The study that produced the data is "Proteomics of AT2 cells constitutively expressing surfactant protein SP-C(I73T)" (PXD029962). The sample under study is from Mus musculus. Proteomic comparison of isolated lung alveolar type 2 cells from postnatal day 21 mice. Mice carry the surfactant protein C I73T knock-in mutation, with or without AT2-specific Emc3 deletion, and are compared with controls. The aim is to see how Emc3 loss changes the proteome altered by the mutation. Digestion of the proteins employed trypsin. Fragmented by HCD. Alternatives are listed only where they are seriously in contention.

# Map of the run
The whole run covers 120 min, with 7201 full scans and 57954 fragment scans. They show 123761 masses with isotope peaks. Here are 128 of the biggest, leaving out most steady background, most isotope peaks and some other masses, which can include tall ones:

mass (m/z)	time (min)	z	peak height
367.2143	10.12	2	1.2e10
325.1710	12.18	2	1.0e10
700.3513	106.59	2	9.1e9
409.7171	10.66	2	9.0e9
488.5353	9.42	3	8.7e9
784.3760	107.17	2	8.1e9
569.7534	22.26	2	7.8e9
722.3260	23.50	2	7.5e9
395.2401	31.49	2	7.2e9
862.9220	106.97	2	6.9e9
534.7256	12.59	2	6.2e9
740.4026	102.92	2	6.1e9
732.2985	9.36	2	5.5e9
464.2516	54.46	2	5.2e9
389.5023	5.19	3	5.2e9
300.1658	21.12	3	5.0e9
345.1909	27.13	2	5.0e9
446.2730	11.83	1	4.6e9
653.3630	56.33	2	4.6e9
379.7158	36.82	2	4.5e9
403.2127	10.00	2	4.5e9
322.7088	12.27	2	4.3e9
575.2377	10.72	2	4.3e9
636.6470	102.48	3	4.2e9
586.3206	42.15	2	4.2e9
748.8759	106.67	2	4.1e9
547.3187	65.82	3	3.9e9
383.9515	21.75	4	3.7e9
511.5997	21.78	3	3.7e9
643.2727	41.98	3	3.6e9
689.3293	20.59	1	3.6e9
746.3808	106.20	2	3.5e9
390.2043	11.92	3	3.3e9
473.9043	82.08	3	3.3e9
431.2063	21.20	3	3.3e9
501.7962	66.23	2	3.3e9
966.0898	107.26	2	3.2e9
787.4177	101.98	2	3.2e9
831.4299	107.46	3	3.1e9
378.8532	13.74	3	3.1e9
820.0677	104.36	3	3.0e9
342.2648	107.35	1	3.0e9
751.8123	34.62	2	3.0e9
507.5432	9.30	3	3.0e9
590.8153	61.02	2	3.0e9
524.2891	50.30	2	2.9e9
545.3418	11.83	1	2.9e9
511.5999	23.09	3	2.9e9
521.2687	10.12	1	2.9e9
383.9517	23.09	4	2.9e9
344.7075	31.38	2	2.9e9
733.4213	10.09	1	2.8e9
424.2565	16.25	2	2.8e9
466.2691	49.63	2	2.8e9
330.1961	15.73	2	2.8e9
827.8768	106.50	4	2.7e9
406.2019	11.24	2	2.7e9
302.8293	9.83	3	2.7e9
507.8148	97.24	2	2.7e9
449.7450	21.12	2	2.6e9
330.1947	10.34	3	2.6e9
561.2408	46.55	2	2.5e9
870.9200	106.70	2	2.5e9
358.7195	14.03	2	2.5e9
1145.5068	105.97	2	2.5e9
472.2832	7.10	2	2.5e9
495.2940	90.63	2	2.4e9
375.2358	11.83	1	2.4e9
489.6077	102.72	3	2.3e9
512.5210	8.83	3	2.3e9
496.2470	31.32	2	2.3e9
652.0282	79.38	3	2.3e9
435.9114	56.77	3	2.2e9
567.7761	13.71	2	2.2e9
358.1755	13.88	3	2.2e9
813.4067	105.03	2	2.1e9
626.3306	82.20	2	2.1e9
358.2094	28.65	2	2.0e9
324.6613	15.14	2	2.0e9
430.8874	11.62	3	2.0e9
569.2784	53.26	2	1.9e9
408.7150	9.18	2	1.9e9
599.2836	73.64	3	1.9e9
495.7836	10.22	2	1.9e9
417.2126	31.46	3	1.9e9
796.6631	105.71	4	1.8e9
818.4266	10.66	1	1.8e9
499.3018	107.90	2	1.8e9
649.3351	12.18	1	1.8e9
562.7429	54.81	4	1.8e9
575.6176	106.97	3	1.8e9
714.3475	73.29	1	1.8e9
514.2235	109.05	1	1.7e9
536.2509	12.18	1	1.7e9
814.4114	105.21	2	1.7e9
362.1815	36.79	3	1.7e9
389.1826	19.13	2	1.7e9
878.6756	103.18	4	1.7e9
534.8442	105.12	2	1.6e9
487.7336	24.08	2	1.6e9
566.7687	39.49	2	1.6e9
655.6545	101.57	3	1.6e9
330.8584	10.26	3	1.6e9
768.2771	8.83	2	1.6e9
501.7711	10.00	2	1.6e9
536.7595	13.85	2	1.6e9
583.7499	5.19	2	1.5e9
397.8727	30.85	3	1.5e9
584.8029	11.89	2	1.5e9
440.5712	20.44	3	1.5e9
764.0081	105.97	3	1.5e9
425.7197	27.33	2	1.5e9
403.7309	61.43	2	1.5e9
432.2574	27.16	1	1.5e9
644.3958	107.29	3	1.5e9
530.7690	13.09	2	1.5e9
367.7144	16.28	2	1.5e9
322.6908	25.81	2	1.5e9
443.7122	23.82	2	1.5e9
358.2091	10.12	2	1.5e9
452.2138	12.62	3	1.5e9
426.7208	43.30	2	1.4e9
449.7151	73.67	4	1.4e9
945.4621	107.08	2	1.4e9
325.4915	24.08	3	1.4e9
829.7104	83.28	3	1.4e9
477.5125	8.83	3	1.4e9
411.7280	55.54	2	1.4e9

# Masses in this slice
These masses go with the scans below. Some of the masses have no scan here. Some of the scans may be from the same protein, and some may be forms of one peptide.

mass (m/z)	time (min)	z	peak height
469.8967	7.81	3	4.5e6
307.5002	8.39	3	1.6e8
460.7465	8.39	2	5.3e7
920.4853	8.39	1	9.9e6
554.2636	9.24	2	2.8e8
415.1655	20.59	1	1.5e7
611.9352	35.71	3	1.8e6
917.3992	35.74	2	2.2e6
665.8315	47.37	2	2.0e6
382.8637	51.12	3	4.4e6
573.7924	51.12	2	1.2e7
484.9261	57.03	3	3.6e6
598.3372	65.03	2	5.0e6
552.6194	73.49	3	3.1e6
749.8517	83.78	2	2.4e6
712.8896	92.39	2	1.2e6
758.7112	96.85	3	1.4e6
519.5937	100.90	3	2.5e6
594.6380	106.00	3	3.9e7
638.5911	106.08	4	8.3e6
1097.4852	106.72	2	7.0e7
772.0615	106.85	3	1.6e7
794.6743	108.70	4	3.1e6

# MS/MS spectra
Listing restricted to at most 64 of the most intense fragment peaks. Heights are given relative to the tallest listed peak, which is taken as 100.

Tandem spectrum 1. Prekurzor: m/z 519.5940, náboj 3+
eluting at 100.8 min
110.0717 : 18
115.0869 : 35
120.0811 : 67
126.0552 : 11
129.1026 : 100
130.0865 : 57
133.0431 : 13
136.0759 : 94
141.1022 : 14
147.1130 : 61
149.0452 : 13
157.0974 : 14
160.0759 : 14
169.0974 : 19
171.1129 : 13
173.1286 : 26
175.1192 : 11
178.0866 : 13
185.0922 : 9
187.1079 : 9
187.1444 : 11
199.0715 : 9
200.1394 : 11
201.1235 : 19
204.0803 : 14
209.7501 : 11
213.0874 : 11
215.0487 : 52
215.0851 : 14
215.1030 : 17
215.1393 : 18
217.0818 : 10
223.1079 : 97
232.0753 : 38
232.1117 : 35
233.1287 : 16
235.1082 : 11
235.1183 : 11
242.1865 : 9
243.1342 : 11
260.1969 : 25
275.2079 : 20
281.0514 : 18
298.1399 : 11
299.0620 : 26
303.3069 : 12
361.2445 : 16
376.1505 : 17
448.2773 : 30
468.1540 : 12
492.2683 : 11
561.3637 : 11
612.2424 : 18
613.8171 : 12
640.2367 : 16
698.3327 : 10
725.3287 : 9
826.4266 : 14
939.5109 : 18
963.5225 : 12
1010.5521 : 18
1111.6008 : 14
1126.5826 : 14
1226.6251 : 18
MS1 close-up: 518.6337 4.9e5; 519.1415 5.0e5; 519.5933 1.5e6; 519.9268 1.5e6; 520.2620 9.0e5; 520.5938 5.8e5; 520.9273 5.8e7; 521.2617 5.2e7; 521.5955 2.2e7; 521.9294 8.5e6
Peak assignments: 147.11 = y1 | 260.20 = y2 | 361.24 = y3 | 448.28 = y4 | 561.36 = y5 | 826.43 = y7 | 939.51 = y8 | 1010.55 = y9 | 1111.60 = y10 | 1226.63 = y11 | 613.82 = y11 2+ | 232.08 = b2 | 129.10 = y1-H2O | 130.09 = y1-NH3 | 242.19 = y2-H2O | 204.08 = a2 | 133.04 = imm. C(cam)
Suggested sequence: AC[+57.0215]VDTALENLSTLK, carrying a sodium ion in place of a proton (+21.982 Da) at an undetermined site
Confidence: fairly high, 90%

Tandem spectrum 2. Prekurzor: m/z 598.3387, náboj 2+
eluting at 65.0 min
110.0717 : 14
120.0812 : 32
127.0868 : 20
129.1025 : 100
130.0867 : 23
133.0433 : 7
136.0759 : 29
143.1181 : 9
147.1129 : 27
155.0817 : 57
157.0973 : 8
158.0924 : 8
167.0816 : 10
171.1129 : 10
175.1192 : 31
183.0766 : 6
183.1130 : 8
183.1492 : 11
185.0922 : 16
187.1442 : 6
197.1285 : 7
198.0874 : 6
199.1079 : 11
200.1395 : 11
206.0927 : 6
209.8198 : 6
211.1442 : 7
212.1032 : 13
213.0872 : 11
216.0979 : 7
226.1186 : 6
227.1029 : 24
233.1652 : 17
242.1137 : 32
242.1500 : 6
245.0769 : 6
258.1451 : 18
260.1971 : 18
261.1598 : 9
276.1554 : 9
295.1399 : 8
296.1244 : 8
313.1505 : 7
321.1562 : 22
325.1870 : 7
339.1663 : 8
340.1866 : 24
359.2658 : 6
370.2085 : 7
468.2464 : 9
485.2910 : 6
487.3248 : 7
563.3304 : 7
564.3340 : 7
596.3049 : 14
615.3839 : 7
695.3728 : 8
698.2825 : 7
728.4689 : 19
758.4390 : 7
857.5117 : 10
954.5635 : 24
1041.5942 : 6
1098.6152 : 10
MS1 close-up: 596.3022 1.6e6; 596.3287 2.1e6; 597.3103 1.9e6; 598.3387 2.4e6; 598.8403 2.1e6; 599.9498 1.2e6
Peak assignments: 147.11 = y1 | 260.20 = y2 | 359.27 = y3 | 487.32 = y4 | 615.38 = y5 | 728.47 = y6 | 857.51 = y7 | 954.56 = y8 | 1041.59 = y9 | 1098.62 = y10 | 155.08 = b2 | 242.11 = b3 | 339.17 = b4 | 129.10 = y1-H2O | 130.09 = y1-NH3 | 321.16 = b4-H2O | 127.09 = a2 | 340.19 = int PEL | 370.21 = int LQQ | 468.25 = int PELQ | 596.30 = int PELQQ | 695.37 = int PELQQV
Suggested sequence: PGSPELQQVLK
Confidence: high, 99%

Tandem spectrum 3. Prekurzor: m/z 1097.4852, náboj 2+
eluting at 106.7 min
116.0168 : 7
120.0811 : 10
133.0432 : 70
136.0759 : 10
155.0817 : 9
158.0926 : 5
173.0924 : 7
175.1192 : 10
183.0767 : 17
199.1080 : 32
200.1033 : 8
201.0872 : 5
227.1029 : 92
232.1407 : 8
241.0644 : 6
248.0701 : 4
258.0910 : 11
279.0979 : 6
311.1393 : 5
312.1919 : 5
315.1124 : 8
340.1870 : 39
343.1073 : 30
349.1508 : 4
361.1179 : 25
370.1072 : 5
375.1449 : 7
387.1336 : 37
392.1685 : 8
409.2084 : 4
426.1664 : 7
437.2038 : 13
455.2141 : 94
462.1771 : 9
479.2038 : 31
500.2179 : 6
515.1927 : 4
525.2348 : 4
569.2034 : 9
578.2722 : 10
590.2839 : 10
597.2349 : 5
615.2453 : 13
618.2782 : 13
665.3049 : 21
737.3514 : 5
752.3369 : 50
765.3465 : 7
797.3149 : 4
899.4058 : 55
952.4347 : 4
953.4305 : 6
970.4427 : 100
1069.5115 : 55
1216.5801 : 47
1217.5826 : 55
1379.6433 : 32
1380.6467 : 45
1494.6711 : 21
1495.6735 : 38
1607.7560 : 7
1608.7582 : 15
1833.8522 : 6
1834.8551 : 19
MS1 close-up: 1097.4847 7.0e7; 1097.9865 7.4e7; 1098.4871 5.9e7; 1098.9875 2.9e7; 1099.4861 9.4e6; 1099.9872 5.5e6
Peak assignments: 175.12 = y1 | 232.14 = y2 | 392.17 = y3 | 479.20 = y4 | 578.27 = y5 | 665.30 = y6 | 752.34 = y7 | 899.41 = y8 | 970.44 = y9 | 1069.51 = y10 | 1216.58 = y11 | 1379.64 = y12 | 1494.67 = y13 | 1607.76 = y14 | 1833.85 = y16 | 201.09 = b2 | 361.12 = b3 | 158.09 = y1-NH3 | 375.14 = y3-NH3 | 462.18 = y4-NH3 | 952.43 = y9-H2O | 183.08 = b2-H2O | 343.11 = b3-H2O | 569.20 = b5-H2O | 797.31 = b7-H2O | 173.09 = a2 | 199.11 = int PE-CO | 227.10 = int PE | 248.07 = int SC[+57.0215] | 258.09 = int C[+57.0215]P | 279.10 = int DY | 311.14 = int YF | 340.19 = int PEL | 387.13 = int C[+57.0215]PE | 426.17 = int DYF | 455.21 = int PELD | 500.22 = int C[+57.0215]PEL | 525.23 = int DYFV | 618.28 = int PELDY | 765.35 = int PELDYF | 120.08 = imm. F | 133.04 = imm. C(cam) | 136.08 = imm. Y | 1217.58 = y11 iso1 | 1380.65 = y12 iso1 | 1495.67 = y13 iso1
Suggested sequence: EAC[+57.0215]PELDYFVAFSSVSC[+57.0215]GR
Confidence: high, 99%

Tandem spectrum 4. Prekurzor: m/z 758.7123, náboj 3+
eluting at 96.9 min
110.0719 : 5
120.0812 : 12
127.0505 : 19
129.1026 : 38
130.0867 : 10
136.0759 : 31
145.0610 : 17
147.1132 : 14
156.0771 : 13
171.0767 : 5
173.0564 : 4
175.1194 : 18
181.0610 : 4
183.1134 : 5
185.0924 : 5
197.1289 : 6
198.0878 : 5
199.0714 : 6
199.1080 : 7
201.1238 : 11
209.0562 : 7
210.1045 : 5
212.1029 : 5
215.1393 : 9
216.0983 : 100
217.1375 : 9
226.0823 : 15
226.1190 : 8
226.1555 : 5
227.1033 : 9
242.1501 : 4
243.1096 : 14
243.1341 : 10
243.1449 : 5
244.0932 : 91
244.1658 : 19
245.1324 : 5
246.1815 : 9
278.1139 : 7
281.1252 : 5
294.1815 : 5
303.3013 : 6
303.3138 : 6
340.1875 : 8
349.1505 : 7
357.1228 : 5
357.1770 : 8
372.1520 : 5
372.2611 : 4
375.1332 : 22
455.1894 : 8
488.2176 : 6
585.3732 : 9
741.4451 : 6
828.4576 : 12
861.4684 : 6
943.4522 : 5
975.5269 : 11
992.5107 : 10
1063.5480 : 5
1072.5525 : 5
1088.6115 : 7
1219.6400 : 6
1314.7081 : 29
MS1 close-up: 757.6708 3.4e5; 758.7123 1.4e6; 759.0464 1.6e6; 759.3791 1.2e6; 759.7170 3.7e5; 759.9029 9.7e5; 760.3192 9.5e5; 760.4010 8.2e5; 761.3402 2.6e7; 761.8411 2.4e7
Peak assignments: 147.11 = y1 | 244.17 = y2 | 372.26 = y3 | 585.37 = y5 | 828.46 = y7 | 975.53 = y8 | 1088.61 = y9 | 1314.71 = y11 | 173.06 = b1 | 244.09 = b2 | 375.13 = b3 | 488.22 = b4 | 129.10 = y1-H2O | 130.09 = y1-NH3 | 226.16 = y2-H2O | 226.08 = b2-H2O | 357.12 = b3-H2O | 145.06 = a1 | 216.10 = a2 | 199.11 = int TP | 215.14 = int LE-CO | 217.14 = int ML-CO | 227.10 = int PE | 243.11 = int NQ | 243.13 = int LE | 243.14 = int NK | 245.13 = int ML | 340.19 = int PEL | 357.18 = int LEN | 372.15 = int ENQ | 120.08 = imm. F
Suggested sequence: [+57.0215]-DAMLENQTPELFQDVNKPK
Confidence: fairly high, 85%
Alternatives: D[+57.0215]AMLENQTPELFQDVNKPK (very low, 5%)
These differ only in where the modification sits.

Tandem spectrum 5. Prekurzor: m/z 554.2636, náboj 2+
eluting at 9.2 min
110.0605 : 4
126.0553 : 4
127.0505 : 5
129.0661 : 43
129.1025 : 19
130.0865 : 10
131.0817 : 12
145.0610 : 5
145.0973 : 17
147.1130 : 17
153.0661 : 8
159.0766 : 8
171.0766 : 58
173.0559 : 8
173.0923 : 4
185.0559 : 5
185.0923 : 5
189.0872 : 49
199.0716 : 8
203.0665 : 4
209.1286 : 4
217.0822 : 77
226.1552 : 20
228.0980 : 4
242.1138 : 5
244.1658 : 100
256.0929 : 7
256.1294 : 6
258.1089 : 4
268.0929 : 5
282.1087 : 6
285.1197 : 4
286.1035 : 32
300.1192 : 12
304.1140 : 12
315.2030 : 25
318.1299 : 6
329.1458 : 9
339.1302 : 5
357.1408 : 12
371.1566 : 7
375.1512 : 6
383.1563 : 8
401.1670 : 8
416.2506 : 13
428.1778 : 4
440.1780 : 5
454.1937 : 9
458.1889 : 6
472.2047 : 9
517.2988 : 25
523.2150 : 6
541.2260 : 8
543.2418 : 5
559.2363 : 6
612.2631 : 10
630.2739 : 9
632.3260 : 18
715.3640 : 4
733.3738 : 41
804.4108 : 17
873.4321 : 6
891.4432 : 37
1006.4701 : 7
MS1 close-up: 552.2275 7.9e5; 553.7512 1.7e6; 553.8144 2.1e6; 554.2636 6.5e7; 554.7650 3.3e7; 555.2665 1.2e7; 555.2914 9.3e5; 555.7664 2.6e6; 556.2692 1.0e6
Peak assignments: 147.11 = y1 | 244.17 = y2 | 315.20 = y3 | 416.25 = y4 | 517.30 = y5 | 632.33 = y6 | 733.37 = y7 | 804.41 = y8 | 891.44 = y9 | 1006.47 = y10 | 217.08 = b2 | 304.11 = b3 | 375.15 = b4 | 129.10 = y1-H2O | 130.09 = y1-NH3 | 226.16 = y2-H2O | 715.36 = y7-H2O | 873.43 = y9-H2O | 199.07 = b2-H2O | 286.10 = b3-H2O | 357.14 = b4-H2O | 458.19 = b5-H2O | 189.09 = a2 | 131.08 = int SA-CO | 145.10 = int AT-CO | 159.08 = int SA | 173.09 = int AT | 185.06 = int DS-H2O | 203.07 = int DS | 300.12 = int TDT-H2O | 318.13 = int TDT
Suggested sequence: TDSATDTTAPK
Confidence: high, 99%

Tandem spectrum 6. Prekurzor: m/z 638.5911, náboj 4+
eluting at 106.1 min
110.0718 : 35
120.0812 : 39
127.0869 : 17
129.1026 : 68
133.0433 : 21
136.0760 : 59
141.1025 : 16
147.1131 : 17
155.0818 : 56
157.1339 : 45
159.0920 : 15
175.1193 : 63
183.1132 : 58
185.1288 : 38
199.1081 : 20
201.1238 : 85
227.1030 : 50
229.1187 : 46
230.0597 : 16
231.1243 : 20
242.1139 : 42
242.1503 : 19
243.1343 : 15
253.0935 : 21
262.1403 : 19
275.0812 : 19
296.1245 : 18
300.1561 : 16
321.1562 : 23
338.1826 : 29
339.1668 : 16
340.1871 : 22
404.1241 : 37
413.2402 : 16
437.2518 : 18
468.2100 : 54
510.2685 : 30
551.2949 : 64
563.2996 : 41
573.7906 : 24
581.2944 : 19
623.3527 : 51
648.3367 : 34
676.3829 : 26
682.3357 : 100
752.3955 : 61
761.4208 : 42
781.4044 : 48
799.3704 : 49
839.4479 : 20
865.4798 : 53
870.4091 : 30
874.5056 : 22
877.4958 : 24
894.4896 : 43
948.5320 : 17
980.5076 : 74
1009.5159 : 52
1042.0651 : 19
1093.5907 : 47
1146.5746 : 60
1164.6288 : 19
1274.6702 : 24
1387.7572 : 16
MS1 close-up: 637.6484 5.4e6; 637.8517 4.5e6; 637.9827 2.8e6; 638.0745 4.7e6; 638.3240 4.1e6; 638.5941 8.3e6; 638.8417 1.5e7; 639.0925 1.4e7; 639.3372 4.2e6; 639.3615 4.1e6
Peak assignments: 175.12 = y1 | 338.18 = y2 | 437.25 = y3 | 551.29 = y4 | 682.34 = y5 | 781.40 = y6 | 894.49 = y7 | 1009.52 = y8 | 1146.57 = y9 | 573.79 = y9 2+ | 1274.67 = y10 | 1387.76 = y11 | 229.12 = b2 | 321.16 = y2-NH3 | 201.12 = a2 | 242.11 = int PGS | 339.17 = int PGSP | 340.19 = int PEL | 468.21 = int PGSPE | 581.29 = int PGSPEL | 110.07 = imm. H | 136.08 = imm. Y
Suggested sequence: LDPGSPELQQVLKHDLVMNVYR
Confidence: high, 99%
Probably mixed in: LALDIEIATYR (2+, m/z 639.36): 185.13 = b2 | 413.24 = b4 | 510.27 = y4 | 623.35 = y5 | 752.40 = y6 | 865.48 = y7 | 980.51 = y8 | 1093.59 = y9 | 1164.63 = y10

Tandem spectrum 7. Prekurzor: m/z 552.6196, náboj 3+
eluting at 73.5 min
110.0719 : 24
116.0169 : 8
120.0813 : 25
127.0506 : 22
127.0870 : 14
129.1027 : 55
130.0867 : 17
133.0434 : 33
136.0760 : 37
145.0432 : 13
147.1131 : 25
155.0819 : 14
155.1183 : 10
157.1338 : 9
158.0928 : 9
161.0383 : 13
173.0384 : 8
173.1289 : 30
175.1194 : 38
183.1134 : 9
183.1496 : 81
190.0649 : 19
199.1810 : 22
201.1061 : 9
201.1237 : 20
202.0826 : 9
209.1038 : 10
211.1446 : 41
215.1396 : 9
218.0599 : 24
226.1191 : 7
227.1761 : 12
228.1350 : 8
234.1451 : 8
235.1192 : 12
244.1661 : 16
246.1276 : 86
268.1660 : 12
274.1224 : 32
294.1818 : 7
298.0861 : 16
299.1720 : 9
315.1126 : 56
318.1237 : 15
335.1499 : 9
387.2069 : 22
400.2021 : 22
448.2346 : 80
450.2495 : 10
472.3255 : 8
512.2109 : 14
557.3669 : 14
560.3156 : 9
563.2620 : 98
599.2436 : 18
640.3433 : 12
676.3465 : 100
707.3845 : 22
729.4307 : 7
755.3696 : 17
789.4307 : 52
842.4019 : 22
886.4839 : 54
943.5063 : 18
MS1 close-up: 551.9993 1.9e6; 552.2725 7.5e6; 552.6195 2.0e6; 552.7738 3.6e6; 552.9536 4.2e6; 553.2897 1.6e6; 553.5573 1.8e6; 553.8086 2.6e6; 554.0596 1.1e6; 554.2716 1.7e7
Peak assignments: 147.11 = y1 | 244.17 = y2 | 640.34 = y6 | 755.37 = y7 | 842.40 = y8 | 274.12 = b2 | 387.21 = b3 | 129.10 = y1-H2O | 130.09 = y1-NH3 | 133.04 = a1 | 246.13 = a2 | 110.07 = imm. H
Suggested sequence: C[+57.0215]ILLSNLSN[+0.9840]TSHAPK
Confidence: fairly high, 95%

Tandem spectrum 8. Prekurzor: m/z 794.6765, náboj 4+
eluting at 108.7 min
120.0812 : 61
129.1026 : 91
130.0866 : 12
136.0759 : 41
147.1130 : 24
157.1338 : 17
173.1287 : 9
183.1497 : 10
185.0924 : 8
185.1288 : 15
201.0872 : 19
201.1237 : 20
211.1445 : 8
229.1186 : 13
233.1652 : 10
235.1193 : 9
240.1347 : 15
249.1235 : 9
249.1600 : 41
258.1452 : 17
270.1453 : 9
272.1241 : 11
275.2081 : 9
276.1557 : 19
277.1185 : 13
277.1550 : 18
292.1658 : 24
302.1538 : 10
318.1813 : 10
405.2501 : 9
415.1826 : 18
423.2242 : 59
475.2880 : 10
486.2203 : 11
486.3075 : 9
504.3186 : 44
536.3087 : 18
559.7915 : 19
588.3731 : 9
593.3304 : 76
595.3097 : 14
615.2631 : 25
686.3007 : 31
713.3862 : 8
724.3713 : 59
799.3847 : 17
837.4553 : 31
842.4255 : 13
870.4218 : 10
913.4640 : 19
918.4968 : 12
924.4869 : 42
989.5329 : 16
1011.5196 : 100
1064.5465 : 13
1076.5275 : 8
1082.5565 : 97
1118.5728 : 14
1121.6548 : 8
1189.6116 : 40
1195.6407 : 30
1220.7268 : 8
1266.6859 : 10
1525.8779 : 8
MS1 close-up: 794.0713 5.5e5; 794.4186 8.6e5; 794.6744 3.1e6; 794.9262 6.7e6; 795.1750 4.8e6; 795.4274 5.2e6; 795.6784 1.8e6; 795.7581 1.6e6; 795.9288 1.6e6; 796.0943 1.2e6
Peak assignments: 147.11 = y1 | 275.21 = y2 | 475.29 = y4 | 588.37 = y5 | 1121.65 = y10 | 1220.73 = y11 | 1525.88 = y14 | 201.12 = b2 | 129.10 = y1-H2O | 130.09 = y1-NH3 | 270.15 = b3-H2O | 173.13 = a2 | 120.08 = imm. F
Suggested sequence: ISSC[+57.0215]MEVLDLFLNQPHAVLSSFVLAEKK
Confidence: fairly high, 90%

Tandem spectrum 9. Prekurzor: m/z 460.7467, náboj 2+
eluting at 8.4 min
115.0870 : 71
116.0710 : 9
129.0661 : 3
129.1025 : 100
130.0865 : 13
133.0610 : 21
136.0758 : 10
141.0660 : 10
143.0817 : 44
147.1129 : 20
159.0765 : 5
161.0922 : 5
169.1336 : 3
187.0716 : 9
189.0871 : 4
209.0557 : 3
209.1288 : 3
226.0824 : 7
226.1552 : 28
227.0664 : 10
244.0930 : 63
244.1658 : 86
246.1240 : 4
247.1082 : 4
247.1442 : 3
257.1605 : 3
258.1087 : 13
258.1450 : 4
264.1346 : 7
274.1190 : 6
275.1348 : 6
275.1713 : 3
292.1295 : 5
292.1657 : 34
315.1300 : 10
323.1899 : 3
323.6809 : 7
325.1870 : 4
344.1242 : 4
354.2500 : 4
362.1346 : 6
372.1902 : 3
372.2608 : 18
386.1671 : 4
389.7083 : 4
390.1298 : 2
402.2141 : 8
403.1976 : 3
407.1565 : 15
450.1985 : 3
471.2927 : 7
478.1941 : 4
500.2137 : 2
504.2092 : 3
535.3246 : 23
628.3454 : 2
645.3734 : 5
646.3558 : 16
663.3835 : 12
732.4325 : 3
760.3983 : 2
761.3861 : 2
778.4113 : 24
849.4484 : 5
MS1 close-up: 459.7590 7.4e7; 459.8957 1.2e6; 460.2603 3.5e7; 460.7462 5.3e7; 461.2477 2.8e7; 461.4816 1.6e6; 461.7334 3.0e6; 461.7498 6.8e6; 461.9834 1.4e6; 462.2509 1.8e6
Peak assignments: 147.11 = y1 | 244.17 = y2 | 372.26 = y3 | 535.32 = y4 | 663.38 = y5 | 778.41 = y6 | 389.71 = y6 2+ | 849.45 = y7 | 143.08 = b2 | 258.11 = b3 | 386.17 = b4 | 129.10 = y1-H2O | 130.09 = y1-NH3 | 226.16 = y2-H2O | 354.25 = y3-H2O | 646.36 = y5-NH3 | 323.68 = y5-NH3 2+ | 760.40 = y6-H2O | 761.39 = y6-NH3 | 115.09 = a2 | 159.08 = int AD-CO | 187.07 = int AD | 244.09 = int DQ | 264.13 = int QY-CO | 292.13 = int QY | 292.17 = int YK | 315.13 = int ADQ | 407.16 = int DQY | 478.19 = int ADQY | 136.08 = imm. Y
Suggested sequence: AADQYKPK
Confidence: high, 99%

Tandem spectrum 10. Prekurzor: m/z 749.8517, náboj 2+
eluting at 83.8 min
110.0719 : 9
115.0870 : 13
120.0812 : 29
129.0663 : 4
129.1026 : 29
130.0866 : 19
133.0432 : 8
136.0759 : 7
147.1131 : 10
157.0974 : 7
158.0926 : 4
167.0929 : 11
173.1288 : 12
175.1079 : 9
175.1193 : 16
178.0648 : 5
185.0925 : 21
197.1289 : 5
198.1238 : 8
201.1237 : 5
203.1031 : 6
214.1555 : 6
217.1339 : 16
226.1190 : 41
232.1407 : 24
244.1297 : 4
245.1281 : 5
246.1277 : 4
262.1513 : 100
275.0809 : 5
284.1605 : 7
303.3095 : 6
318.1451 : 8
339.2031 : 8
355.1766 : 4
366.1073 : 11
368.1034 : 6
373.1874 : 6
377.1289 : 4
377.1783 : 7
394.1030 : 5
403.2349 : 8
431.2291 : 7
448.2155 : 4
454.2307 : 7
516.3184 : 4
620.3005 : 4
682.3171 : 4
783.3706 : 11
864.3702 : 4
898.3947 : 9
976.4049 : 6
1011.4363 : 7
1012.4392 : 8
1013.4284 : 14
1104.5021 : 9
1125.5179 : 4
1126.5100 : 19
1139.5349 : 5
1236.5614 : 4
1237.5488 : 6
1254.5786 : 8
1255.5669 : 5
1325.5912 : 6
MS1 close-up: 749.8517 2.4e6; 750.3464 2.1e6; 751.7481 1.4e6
Peak assignments: 175.12 = y1 | 262.15 = y2 | 377.18 = y3 | 448.22 = y4 | 682.32 = y6 | 783.37 = y7 | 898.39 = y8 | 1013.43 = y9 | 1126.51 = y10 | 1254.58 = y11 | 245.13 = b2 | 373.19 = b3 | 1237.55 = b11 | 158.09 = y1-NH3 | 1236.56 = y11-H2O | 355.18 = b3-H2O | 1104.50 = b10-H2O | 217.13 = a2 | 198.12 = int PQ-CO | 226.12 = int PQ | 339.20 = int PQL | 454.23 = int PQLD | 120.08 = imm. F
Suggested sequence: FPQLDDTSFAN[+0.9840]SR
Confidence: fairly high, 90%

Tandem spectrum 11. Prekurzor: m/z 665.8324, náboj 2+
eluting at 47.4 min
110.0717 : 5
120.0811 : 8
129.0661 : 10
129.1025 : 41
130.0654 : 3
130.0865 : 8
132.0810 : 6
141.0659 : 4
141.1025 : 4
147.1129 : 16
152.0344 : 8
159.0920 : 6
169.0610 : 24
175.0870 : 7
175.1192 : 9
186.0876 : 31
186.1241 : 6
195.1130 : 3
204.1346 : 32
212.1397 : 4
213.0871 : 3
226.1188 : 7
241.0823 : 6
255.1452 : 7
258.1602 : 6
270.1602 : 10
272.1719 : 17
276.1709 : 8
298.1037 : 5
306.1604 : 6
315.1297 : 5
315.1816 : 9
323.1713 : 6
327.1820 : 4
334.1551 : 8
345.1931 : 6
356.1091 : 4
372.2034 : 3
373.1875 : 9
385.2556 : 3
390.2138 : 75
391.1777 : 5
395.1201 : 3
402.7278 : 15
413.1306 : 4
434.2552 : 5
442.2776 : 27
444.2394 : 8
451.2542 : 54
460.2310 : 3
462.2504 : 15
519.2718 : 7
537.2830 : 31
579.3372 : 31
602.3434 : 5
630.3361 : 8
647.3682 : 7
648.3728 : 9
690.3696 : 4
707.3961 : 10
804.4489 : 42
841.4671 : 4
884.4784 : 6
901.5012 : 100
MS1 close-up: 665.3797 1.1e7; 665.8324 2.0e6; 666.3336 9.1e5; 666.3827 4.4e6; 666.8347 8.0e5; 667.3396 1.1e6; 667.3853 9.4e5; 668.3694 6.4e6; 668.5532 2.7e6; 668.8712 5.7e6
Peak assignments: 175.12 = y1 | 272.17 = y2 | 385.26 = y3 | 442.28 = y4 | 579.34 = y5 | 707.40 = y6 | 804.45 = y7 | 402.73 = y7 2+ | 901.50 = y8 | 451.25 = y8 2+ | 186.09 = b2 | 315.13 = b3 | 255.15 = y2-NH3 | 690.37 = y6-NH3 | 884.48 = y8-NH3 | 169.06 = b2-NH3 | 298.10 = b3-NH3 | 413.13 = b4-NH3 | 195.11 = int PP | 213.09 = int DP | 226.12 = int PQ | 323.17 = int PPQ | 460.23 = int PPQH | 630.34 = int PPQHGL | 110.07 = imm. H
Suggested sequence: GQEDPPQHGLPR
Confidence: high, 99%

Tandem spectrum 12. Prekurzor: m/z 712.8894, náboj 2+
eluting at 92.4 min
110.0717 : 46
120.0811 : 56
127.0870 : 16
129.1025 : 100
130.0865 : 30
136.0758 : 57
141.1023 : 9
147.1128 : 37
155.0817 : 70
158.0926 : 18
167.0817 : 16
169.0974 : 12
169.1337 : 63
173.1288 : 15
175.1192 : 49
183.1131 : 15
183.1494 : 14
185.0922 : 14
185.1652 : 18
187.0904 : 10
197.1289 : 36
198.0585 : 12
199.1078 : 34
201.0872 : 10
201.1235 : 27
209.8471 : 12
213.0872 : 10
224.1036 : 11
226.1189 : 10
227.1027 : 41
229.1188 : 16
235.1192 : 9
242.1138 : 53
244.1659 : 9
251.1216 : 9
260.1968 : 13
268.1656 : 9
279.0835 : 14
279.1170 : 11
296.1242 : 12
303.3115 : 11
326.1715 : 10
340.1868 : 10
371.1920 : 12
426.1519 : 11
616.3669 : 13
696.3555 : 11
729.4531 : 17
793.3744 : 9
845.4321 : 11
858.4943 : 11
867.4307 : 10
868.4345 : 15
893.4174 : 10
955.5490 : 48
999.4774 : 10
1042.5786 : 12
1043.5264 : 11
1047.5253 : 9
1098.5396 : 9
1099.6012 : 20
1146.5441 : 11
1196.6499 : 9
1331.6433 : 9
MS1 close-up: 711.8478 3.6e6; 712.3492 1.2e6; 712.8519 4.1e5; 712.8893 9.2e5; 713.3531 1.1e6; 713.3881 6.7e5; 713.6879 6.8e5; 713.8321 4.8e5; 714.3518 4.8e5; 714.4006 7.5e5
Peak assignments: 147.11 = y1 | 260.20 = y2 | 616.37 = y5 | 729.45 = y6 | 858.49 = y7 | 955.55 = y8 | 1042.58 = y9 | 1099.60 = y10 | 1196.65 = y11 | 229.12 = b2 | 326.17 = b3 | 129.10 = y1-H2O | 130.09 = y1-NH3 | 201.12 = a2
Suggested sequence: LDPGSPELQ[+0.9840]QVLK
Confidence: low, 60%
Alternatives: LDPGSPELQQ[+0.9840]VLK (low, 40%)
These differ only in where the modification sits.

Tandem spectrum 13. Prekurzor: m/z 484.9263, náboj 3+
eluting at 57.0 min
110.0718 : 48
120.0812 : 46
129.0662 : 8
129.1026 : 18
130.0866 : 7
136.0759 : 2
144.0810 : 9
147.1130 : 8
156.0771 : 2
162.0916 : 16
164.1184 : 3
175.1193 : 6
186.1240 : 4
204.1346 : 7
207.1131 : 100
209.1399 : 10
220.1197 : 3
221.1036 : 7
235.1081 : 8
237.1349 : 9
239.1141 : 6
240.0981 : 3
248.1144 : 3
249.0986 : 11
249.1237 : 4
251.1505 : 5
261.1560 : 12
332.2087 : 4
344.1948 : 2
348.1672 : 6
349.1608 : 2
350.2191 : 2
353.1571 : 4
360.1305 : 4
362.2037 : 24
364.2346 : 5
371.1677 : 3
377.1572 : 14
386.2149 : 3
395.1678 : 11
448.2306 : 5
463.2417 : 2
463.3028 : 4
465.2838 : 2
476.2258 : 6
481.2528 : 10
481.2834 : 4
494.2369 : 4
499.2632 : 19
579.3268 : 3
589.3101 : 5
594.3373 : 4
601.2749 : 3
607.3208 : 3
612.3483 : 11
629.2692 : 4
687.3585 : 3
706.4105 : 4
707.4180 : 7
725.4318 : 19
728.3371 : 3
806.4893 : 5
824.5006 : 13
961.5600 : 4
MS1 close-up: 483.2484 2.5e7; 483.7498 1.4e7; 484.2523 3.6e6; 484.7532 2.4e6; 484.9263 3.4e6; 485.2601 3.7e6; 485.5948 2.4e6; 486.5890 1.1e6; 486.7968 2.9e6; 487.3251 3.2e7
Peak assignments: 147.11 = y1 | 204.13 = y2 | 261.16 = y3 | 362.20 = y4 | 499.26 = y5 | 612.35 = y6 | 725.43 = y7 | 824.50 = y8 | 961.56 = y9 | 481.28 = y9 2+ | 235.11 = b2 | 629.27 = b5 | 728.34 = b6 | 129.10 = y1-H2O | 130.09 = y1-NH3 | 186.12 = y2-H2O | 344.19 = y4-H2O | 481.25 = y5-H2O | 594.34 = y6-H2O | 707.42 = y7-H2O | 806.49 = y8-H2O | 207.11 = a2 | 601.27 = a5 | 209.14 = int HV-CO | 221.10 = int HT-H2O | 237.13 = int HV | 239.11 = int HT | 251.15 = int LH | 350.22 = int HVL | 353.16 = int HTGG | 364.23 = int LLH | 377.16 = int EQH-H2O | 395.17 = int EQH | 463.30 = int HVLL | 465.28 = int LLHT | 494.24 = int EQHV | 110.07 = imm. H | 120.08 = imm. F
Suggested sequence: SFEQHVLLHTGGK
Confidence: high, 99%

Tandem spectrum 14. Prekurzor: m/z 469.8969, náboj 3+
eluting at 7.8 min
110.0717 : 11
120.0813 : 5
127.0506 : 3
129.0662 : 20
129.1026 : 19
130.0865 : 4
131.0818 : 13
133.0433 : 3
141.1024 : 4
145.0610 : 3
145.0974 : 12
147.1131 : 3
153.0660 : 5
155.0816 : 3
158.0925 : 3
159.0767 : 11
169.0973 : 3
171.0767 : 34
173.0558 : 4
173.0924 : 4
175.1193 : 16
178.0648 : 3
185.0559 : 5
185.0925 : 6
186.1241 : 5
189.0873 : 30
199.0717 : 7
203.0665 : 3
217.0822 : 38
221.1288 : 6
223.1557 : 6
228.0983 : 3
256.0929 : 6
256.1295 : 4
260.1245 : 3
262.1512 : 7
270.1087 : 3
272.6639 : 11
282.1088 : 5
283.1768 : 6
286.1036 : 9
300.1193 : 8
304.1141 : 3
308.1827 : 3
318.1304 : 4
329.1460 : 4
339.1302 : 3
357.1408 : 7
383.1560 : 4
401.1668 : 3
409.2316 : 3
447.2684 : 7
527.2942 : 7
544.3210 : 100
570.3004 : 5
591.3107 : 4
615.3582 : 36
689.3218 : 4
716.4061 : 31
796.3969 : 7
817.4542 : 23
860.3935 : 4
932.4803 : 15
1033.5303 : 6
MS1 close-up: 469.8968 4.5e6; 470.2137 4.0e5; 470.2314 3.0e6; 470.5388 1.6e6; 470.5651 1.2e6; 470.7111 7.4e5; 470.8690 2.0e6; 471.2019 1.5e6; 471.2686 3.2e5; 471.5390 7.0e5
Compared with scan 5, the neutral mass is about 300.16 Da heavier. Shared peaks include that scan's b2 and b3. Shifted by that mass: that scan's y1 to 447.27 (y3 here), y2 to 544.32 (y4 here), y3 to 615.36 (y5 here), y4 to 716.41 (y6 here), y5 to 817.45 (y7 here).
Peak assignments: 175.12 = y1 | 262.15 = y2 | 447.27 = y3 | 544.32 = y4 | 272.66 = y4 2+ | 615.36 = y5 | 308.18 = y5 2+ | 716.41 = y6 | 817.45 = y7 | 409.23 = y7 2+ | 932.48 = y8 | 1033.53 = y9 | 217.08 = b2 | 304.11 = b3 | 158.09 = y1-NH3 | 527.29 = y4-NH3 | 199.07 = b2-H2O | 286.10 = b3-H2O | 357.14 = b4-H2O | 189.09 = a2 | 131.08 = int SA-CO | 141.10 = int AP-CO | 145.10 = int AT-CO | 155.08 = int AT-H2O | 159.08 = int SA | 169.10 = int AP | 173.09 = int AT | 185.06 = int DS-H2O | 203.07 = int DS | 260.12 = int SAT | 283.18 = int PK[+57.0215] | 300.12 = int TDT-H2O | 318.13 = int TDT
Suggested sequence: TDSATDTTAPK[+57.0215]SR
Confidence: fairly high, 90%

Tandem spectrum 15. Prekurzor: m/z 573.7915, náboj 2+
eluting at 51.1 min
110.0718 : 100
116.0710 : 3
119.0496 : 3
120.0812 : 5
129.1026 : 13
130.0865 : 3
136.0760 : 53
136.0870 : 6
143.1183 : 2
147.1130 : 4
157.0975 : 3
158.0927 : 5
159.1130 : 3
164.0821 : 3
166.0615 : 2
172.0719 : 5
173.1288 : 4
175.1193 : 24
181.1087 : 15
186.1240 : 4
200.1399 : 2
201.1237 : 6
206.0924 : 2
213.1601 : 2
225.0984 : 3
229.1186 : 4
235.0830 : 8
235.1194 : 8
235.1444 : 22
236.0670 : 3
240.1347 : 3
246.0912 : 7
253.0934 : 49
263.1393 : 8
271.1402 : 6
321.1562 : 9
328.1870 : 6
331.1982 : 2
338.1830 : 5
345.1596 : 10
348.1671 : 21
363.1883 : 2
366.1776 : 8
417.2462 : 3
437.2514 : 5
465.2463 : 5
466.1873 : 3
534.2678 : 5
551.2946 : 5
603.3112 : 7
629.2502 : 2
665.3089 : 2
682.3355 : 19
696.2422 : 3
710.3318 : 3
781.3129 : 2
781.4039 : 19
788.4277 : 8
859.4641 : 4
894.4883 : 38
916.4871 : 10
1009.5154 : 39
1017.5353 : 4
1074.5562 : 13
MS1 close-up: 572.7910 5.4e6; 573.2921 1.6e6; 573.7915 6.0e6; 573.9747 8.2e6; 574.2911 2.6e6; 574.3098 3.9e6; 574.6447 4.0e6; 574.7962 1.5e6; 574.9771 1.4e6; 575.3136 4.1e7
Against scan 6, this peptide measures about 1404.77 Da lighter. Shared peaks include that scan's y1, y2, y3, y4, y5, y6, y7 and y8.
Peak assignments: 175.12 = y1 | 338.18 = y2 | 437.25 = y3 | 551.29 = y4 | 682.34 = y5 | 781.40 = y6 | 894.49 = y7 | 1009.52 = y8 | 253.09 = b2 | 366.18 = b3 | 465.25 = b4 | 710.33 = b6 | 158.09 = y1-NH3 | 321.16 = y2-NH3 | 534.27 = y4-NH3 | 665.31 = y5-NH3 | 235.08 = b2-H2O | 348.17 = b3-H2O | 225.10 = a2 | 201.12 = int DL-CO | 213.16 = int LV | 229.12 = int DL | 235.14 = int VY-CO | 246.09 = int MN | 263.14 = int VY | 328.19 = int DLV | 345.16 = int VMN | 110.07 = imm. H | 136.08 = imm. Y
Suggested sequence: HDLVMNVYR
Confidence: high, 99%

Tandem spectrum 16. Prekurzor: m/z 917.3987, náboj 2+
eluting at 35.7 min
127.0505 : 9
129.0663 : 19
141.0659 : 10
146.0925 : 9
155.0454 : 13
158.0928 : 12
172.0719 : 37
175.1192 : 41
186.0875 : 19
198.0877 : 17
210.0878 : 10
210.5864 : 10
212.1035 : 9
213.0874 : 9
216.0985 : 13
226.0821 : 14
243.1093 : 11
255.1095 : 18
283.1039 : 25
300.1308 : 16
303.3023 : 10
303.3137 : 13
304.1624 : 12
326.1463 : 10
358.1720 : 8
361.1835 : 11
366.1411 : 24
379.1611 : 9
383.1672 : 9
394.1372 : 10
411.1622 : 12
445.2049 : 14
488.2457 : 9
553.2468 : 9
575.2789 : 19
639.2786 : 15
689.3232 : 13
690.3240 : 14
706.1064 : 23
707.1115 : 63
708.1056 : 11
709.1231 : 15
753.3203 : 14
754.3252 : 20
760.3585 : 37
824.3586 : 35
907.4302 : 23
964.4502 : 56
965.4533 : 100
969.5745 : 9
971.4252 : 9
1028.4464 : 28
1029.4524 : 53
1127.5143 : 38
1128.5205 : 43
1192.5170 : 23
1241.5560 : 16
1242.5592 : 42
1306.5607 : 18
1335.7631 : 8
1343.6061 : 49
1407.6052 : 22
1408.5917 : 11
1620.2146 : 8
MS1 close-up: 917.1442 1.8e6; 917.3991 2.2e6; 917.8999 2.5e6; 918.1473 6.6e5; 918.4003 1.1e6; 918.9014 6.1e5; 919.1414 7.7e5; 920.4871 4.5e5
Peak assignments: 175.12 = y1 | 304.16 = y2 | 639.28 = y5 | 753.32 = y6 | 824.36 = y7 | 971.43 = y8 | 1028.45 = y9 | 172.07 = b2 | 243.11 = b3 | 300.13 = b4 | 158.09 = y1-NH3 | 488.25 = y4-CH4SO | 575.28 = y5-CH4SO | 689.32 = y6-CH4SO | 760.36 = y7-CH4SO | 907.43 = y8-CH4SO | 964.45 = y9-CH4SO | 1127.51 = y10-CH4SO | 1241.56 = y11-CH4SO | 155.05 = b2-NH3 | 226.08 = b3-NH3 | 283.10 = b4-NH3 | 411.16 = b5-NH3 | 358.17 = int AGQT | 379.16 = int TNY | 1128.52 = y10-CH4SO iso1
Suggested sequence: GNAGQTNYGFANSTM[+15.9949]ER
Confidence: high, 99%

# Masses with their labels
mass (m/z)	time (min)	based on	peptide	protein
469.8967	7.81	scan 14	TDSATDTTAPK[+57.0215]SR	Fasn
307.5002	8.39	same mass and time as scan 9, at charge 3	AADQYKPK	Fasn
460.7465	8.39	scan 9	AADQYKPK	Fasn
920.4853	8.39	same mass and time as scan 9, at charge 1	AADQYKPK	Fasn
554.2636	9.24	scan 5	TDSATDTTAPK	Fasn
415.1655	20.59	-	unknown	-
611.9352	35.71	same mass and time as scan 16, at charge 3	GNAGQTNYGFANSTM[+15.9949]ER	Fasn
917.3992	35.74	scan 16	GNAGQTNYGFANSTM[+15.9949]ER	Fasn
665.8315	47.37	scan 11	GQEDPPQHGLPR	Fasn
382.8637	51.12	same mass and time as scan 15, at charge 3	HDLVMNVYR	Fasn
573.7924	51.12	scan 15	HDLVMNVYR	Fasn
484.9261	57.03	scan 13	SFEQHVLLHTGGK	Fasn
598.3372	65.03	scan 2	PGSPELQQVLK	Fasn
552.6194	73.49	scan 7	C[+57.0215]ILLSNLSN[+0.9840]TSHAPK	Fasn
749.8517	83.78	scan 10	FPQLDDTSFAN[+0.9840]SR	Fasn
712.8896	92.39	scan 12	LDPGSPELQ[+0.9840]QVLK (site uncertain)	Fasn
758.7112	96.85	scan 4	[+57.0215]-DAMLENQTPELFQDVNKPK (site uncertain)	Fasn
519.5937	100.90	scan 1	AC[+57.0215]VDTALENLSTLK and a sodium ion in place of a proton (+21.982 Da), position not fixed by the fragments	Fasn
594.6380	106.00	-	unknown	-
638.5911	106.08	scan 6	LDPGSPELQQVLKHDLVMNVYR	Fasn
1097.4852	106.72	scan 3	EAC[+57.0215]PELDYFVAFSSVSC[+57.0215]GR	Fasn
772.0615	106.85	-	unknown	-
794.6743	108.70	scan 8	ISSC[+57.0215]MEVLDLFLNQPHAVLSSFVLAEKK	Fasn

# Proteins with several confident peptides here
- Scans 1, 2, 3, 4, 5, 6, 7, 8, 9, 10, 11, 12, 13, 14, 15 and 16: 16 peptides of Fatty acid synthase (Fasn, P19096). These scans cover residues 1164-1175, 1221-1234, 1464-1500, 1705-1717, 1720-1732, 1970-1988, 2001-2036, 2081-2108, 2188-2200 and 2422-2429 of its 2504 residues.